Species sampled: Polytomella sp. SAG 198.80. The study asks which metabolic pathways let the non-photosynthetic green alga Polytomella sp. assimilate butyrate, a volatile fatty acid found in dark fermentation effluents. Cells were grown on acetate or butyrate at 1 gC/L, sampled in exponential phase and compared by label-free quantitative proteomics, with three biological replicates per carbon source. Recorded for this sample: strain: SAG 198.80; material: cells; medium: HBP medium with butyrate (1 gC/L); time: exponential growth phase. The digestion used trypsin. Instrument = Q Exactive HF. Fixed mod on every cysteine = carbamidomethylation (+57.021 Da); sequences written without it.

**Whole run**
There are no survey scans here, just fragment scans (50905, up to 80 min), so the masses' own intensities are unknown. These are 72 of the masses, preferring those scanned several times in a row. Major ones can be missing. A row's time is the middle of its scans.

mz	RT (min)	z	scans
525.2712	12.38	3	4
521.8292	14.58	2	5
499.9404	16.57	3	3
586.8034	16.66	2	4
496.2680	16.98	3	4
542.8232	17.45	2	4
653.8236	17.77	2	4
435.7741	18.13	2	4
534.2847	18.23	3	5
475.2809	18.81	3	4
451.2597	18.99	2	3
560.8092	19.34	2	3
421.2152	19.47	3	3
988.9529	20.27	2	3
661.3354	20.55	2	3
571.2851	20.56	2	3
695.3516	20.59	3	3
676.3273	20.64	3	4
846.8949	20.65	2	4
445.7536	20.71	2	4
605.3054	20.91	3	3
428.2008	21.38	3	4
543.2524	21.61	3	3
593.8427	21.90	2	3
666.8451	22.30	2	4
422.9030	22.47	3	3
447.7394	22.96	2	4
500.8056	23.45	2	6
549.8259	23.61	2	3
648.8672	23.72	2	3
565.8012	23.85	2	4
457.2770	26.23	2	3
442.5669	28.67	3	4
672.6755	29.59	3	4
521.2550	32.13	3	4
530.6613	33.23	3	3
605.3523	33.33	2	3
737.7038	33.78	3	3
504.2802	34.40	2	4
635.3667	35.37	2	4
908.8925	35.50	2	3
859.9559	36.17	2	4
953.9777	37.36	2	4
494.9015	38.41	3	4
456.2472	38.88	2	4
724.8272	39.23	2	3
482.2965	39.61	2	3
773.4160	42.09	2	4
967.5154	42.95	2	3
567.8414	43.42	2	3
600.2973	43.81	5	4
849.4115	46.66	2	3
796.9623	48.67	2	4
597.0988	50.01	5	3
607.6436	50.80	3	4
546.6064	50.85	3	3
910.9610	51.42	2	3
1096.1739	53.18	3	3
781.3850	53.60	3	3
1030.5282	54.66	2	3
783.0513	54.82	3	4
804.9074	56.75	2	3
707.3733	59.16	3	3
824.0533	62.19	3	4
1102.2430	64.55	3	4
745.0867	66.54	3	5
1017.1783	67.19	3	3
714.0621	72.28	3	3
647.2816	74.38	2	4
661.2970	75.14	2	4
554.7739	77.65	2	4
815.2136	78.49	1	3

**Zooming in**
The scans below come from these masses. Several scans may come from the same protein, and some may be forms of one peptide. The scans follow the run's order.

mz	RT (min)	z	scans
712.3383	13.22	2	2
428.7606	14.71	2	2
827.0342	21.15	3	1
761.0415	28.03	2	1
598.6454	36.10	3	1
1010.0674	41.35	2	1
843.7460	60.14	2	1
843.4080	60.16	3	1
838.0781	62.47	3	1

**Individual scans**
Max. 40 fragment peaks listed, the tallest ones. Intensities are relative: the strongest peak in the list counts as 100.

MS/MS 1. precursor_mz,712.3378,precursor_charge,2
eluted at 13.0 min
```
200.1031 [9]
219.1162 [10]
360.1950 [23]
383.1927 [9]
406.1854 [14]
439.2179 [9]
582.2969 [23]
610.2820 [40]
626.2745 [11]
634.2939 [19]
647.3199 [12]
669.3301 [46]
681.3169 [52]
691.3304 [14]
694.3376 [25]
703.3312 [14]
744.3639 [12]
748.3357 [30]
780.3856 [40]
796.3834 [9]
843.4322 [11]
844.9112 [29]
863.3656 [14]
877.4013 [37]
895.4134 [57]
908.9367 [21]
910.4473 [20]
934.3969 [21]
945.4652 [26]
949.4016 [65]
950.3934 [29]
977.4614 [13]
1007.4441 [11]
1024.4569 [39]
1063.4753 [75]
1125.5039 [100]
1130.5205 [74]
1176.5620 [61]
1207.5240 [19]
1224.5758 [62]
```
Sequence: QAVTEDVAGNYEK
Posterior probability: 99%
Also possible: none close
From: vesicle-fusing ATPase (PPAR00522_LOCUS14948, A0A7S0V592, Polytomella parva)
Peak assignments:
* 200.1031 = b2
* 383.1927 = b4-NH3
* 439.2179 = y3
* 610.2820 = y5
* 626.2745 = b6-H2O
* 681.3169 = y6
* 703.3312 = p-H2O++
* 780.3856 = y7
* 796.3834 = b8-H2O
* 877.4013 = y8-H2O
* 895.4134 = y8
* 1024.4569 = y9
* 1125.5039 = y10
* 1224.5758 = y11

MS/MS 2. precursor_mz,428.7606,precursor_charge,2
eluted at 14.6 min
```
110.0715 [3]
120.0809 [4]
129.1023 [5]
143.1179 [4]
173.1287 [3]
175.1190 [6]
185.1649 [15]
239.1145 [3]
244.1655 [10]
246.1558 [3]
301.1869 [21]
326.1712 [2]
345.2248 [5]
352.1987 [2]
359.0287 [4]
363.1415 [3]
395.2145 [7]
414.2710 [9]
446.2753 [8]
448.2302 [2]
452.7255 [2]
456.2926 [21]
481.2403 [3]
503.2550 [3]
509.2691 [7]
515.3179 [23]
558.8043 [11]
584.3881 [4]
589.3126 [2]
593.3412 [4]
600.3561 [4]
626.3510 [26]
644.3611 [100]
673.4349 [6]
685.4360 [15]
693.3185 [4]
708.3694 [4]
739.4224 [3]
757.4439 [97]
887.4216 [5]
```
Sequence: VLETLGPK
Posterior probability: 99%
Also possible: none close
From: diaminopimelate epimerase (PPAR00522_LOCUS17895, A0A7S0VFM3, Polytomella parva)
Peak assignments:
* 129.1023 = y1-H2O
* 185.1649 = a2
* 244.1655 = y2
* 301.1869 = y3
* 414.2710 = y4
* 515.3179 = y5
* 626.3510 = y6-H2O
* 644.3611 = y6
* 757.4439 = y7

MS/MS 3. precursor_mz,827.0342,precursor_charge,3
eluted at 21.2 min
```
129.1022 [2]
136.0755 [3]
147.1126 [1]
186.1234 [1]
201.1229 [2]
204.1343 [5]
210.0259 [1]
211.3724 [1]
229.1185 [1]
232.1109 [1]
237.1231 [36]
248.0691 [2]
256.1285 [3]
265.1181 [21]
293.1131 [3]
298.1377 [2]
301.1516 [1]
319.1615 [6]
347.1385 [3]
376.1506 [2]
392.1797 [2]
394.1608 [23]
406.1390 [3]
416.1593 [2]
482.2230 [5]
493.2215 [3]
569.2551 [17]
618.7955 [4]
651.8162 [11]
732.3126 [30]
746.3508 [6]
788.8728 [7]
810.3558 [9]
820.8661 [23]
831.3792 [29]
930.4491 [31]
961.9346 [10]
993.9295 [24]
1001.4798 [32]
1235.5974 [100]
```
Sequence: TYEVSCVSM(ox)GNPHAVVYSYDGK
Posterior probability: 99%
Also possible: none close
From: diaminopimelate epimerase (PPAR00522_LOCUS17895, A0A7S0VFM3, Polytomella parva)
Peak assignments:
* 129.1022 = y1-H2O
* 136.0755 = immonium Y
* 147.1126 = y1
* 186.1234 = y2-H2O
* 201.1229 = int. EV-CO
* 204.1343 = y2
* 229.1185 = int. EV
* 237.1231 = a2
* 248.0691 = int. SC
* 265.1181 = b2
* 293.1131 = int. YE
* 301.1516 = y3-H2O
* 319.1615 = y3
* 347.1385 = int. VSC
* 376.1506 = b3-H2O
* 392.1797 = int. YEV
* 394.1608 = b3
* 406.1390 = int. SM(ox)GN
* 416.1593 = int. M(ox)GNP
* 482.2230 = y4
* 493.2215 = b4
* 569.2551 = y5
* 732.3126 = y6
* 788.8728 = y15-CH4SO++
* 820.8661 = y15++
* 831.3792 = y7
* 930.4491 = y8
* 961.9346 = y18-CH4SO++
* 993.9295 = y18++
* 1001.4798 = y9
* 1235.5974 = y11

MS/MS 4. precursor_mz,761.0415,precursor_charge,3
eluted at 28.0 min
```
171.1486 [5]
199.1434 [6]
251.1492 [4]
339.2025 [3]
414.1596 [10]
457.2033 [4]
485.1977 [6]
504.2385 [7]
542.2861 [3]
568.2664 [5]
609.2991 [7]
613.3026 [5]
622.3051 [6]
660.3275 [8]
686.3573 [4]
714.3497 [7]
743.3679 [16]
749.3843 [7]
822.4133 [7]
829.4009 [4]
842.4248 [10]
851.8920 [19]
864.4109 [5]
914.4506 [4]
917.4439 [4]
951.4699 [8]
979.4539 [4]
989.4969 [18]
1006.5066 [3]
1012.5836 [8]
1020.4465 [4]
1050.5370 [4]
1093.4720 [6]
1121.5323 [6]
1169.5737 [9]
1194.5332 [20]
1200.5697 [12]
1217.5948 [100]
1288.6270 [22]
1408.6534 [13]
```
Sequence: IHLGDTPHTLTNDDFQELGR selected as M+2
Posterior probability: 90%
Also possible: none close
From: vesicle-fusing ATPase (PPAR00522_LOCUS14948, A0A7S0V592, Polytomella parva)
Peak assignments:
* 251.1492 = b2
* 749.3843 = y6
* 864.4109 = y7
* 979.4539 = y8
* 1093.4720 = y9
* 1194.5332 = y10
* 1408.6534 = y12

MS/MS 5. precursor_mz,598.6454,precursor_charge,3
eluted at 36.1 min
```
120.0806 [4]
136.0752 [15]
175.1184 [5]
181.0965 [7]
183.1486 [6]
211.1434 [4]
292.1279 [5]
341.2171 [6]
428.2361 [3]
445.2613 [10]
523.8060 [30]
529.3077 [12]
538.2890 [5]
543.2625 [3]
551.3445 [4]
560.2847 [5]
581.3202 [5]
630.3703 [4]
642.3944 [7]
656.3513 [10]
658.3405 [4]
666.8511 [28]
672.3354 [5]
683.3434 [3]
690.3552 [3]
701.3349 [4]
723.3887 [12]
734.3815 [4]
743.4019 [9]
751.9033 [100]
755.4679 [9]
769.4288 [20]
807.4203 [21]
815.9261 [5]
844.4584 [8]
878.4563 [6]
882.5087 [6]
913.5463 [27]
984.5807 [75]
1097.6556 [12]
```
Sequence: YQGLGNDFILIDNRR
Posterior probability: 99%
Also possible: none close
From: diaminopimelate epimerase (PPAR00522_LOCUS17895, A0A7S0VFM3, Polytomella parva)
Peak assignments:
* 120.0806 = immonium F
* 136.0752 = immonium Y
* 175.1184 = y1
* 292.1279 = b2
* 428.2361 = y3-NH3
* 445.2613 = y3
* 523.8060 = y8++
* 543.2625 = y4-NH3
* 560.2847 = y4
* 581.3202 = y9++
* 656.3513 = y5-NH3
* 658.3405 = y11-NH3++
* 666.8511 = y11++
* 723.3887 = y12++
* 751.9033 = y13++
* 769.4288 = y6-NH3
* 807.4203 = y14-NH3++
* 815.9261 = y14++
* 882.5087 = y7-NH3

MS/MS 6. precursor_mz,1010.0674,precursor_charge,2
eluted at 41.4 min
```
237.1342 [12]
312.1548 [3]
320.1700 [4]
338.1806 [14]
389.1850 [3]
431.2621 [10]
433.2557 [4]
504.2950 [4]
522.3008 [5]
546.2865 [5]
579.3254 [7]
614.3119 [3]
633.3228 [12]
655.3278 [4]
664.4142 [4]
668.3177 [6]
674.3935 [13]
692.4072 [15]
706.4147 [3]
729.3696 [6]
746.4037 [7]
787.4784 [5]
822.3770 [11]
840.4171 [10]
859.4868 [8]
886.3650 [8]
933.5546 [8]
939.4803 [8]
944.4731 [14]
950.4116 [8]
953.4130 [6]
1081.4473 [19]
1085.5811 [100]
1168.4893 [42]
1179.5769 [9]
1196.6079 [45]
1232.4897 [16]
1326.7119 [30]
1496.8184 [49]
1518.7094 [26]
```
Sequence: VHTLAGLIQPELLSDGQVK selected as M+1
Posterior probability: 99%
Also possible: none close
From: diaminopimelate epimerase (PPAR00522_LOCUS17895, A0A7S0VFM3, Polytomella parva)
Peak assignments:
* 237.1342 = b2
* 320.1700 = b3-H2O
* 338.1806 = b3
* 431.2621 = y4
* 433.2557 = b4-H2O
* 504.2950 = b5-H2O
* 522.3008 = b5
* 546.2865 = y5
* 579.3254 = b6
* 633.3228 = y6
* 655.3278 = int. PELLSD
* 664.4142 = a7
* 674.3935 = b7-H2O
* 692.4072 = b7
* 729.3696 = y7-NH3
* 746.4037 = y7
* 787.4784 = b8-H2O
* 859.4868 = y8
* 933.5546 = b9
* 1085.5811 = y10
* 1196.6079 = y11-NH3
* 1326.7119 = y12
* 1496.8184 = y14

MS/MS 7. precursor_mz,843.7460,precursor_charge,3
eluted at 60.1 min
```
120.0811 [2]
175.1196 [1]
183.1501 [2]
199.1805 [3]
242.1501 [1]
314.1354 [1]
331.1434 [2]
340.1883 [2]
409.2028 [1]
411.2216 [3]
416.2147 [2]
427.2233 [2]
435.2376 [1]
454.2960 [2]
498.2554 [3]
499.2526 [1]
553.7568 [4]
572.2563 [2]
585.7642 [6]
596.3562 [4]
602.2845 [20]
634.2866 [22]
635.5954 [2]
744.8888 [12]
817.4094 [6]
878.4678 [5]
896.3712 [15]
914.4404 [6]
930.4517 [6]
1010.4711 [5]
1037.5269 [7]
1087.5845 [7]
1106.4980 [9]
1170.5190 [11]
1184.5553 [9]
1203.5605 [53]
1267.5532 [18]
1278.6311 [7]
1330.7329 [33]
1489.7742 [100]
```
Sequence: NFGIGGDGVIFALPPIGDTDYSM(ox)R selected as M+1
Posterior probability: 60%
Also possible: none close
From: diaminopimelate epimerase (PPAR00522_LOCUS17895, A0A7S0VFM3, Polytomella parva), if the peptide is right
Peak assignments:
* 120.0811 = immonium F
* 175.1196 = y1
* 572.2563 = y4
* 585.7642 = y10++
* 602.2845 = y11-CH4SO++
* 634.2866 = y11++
* 930.4517 = b10
* 1170.5190 = y10
* 1267.5532 = y11

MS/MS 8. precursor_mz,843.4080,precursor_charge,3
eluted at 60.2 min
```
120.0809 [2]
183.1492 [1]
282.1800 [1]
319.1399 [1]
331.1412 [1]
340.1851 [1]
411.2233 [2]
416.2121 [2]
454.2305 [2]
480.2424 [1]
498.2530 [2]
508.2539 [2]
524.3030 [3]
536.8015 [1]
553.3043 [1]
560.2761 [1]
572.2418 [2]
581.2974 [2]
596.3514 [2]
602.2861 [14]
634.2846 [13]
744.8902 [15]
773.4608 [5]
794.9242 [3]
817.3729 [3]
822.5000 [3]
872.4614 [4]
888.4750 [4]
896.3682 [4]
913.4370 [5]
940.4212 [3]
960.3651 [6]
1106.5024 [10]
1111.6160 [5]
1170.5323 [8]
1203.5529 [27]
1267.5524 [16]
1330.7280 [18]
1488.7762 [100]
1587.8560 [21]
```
Sequence: NFGIGGDGVIFALPPIGDTDYSM(ox)R
Posterior probability: 90%
Also possible: none close
From: diaminopimelate epimerase (PPAR00522_LOCUS17895, A0A7S0VFM3, Polytomella parva)
Peak assignments:
* 120.0809 = immonium F
* 319.1399 = b3
* 572.2418 = y4
* 634.2846 = y11++
* 817.3729 = b9
* 896.3682 = y8-CH4SO
* 913.4370 = b10-NH3
* 960.3651 = y8
* 1106.5024 = y10-CH4SO
* 1170.5323 = y10
* 1203.5529 = y11-CH4SO
* 1267.5524 = y11

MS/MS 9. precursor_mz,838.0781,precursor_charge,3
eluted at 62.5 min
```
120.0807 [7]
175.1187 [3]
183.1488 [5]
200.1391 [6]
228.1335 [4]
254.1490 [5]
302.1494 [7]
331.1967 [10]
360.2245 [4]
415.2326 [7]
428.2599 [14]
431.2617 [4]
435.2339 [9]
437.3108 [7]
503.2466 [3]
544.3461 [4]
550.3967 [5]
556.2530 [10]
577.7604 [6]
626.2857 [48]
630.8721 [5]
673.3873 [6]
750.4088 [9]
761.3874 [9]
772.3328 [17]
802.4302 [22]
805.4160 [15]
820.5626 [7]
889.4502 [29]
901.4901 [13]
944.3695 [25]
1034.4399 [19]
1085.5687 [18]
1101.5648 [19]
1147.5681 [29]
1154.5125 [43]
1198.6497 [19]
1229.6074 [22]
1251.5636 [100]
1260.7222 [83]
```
Relative to scan 8, this peptide measures about 15.99 Da lighter. Shifted by that mass, divided by the ion's charge: that scan's y4 to 556.2530, y8 to 944.3695, y11 to 1251.5636, y11++ to 626.2857.
Sequence: NFGIGGDGVIFALPPIGDTDYSMR
Posterior probability: 90%
Also possible: none close
From: diaminopimelate epimerase (PPAR00522_LOCUS17895, A0A7S0VFM3, Polytomella parva)
Peak assignments:
* 120.0807 = immonium F
* 175.1187 = y1
* 228.1335 = int. GIG
* 360.2245 = int. VIF
* 431.2617 = int. VIFA
* 556.2530 = y4
* 577.7604 = y10++
* 626.2857 = y11++
* 772.3328 = y6
* 889.4502 = y16-NH3++
* 944.3695 = y8
* 1154.5125 = y10
* 1251.5636 = y11

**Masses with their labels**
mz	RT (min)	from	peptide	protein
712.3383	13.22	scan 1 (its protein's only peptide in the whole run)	QAVTEDVAGNYEK	vesicle-fusing ATPase (A0A7S0V592) (rests on one peptide)
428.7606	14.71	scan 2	VLETLGPK	diaminopimelate epimerase (A0A7S0VFM3)
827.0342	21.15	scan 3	TYEVSCVSM(ox)GNPHAVVYSYDGK	diaminopimelate epimerase (A0A7S0VFM3)
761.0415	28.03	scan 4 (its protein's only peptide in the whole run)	IHLGDTPHTLTNDDFQELGR selected as M+2	vesicle-fusing ATPase (A0A7S0V592) (rests on one peptide)
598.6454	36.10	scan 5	YQGLGNDFILIDNRR	diaminopimelate epimerase (A0A7S0VFM3)
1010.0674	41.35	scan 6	VHTLAGLIQPELLSDGQVK selected as M+1	diaminopimelate epimerase (A0A7S0VFM3)
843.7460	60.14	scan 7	NFGIGGDGVIFALPPIGDTDYSM(ox)R selected as M+1 (uncertain)	diaminopimelate epimerase (A0A7S0VFM3), if the peptide is right
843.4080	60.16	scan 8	NFGIGGDGVIFALPPIGDTDYSM(ox)R	diaminopimelate epimerase (A0A7S0VFM3)
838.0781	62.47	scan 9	NFGIGGDGVIFALPPIGDTDYSMR	diaminopimelate epimerase (A0A7S0VFM3)

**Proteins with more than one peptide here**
- Scans 1 and 4: 2 peptides of vesicle-fusing ATPase (PPAR00522_LOCUS14948, A0A7S0V592, Polytomella parva). These scans cover residues 17-29 and 305-324 of its 435 residues.
- Scans 2, 3, 5, 6, 8 and 9: 5 peptides of diaminopimelate epimerase (PPAR00522_LOCUS17895, A0A7S0VFM3, Polytomella parva). These scans cover residues 33-47, 65-88, 124-142, 178-199 and 209-216 of its 314 residues. Scan 7 may belong here too.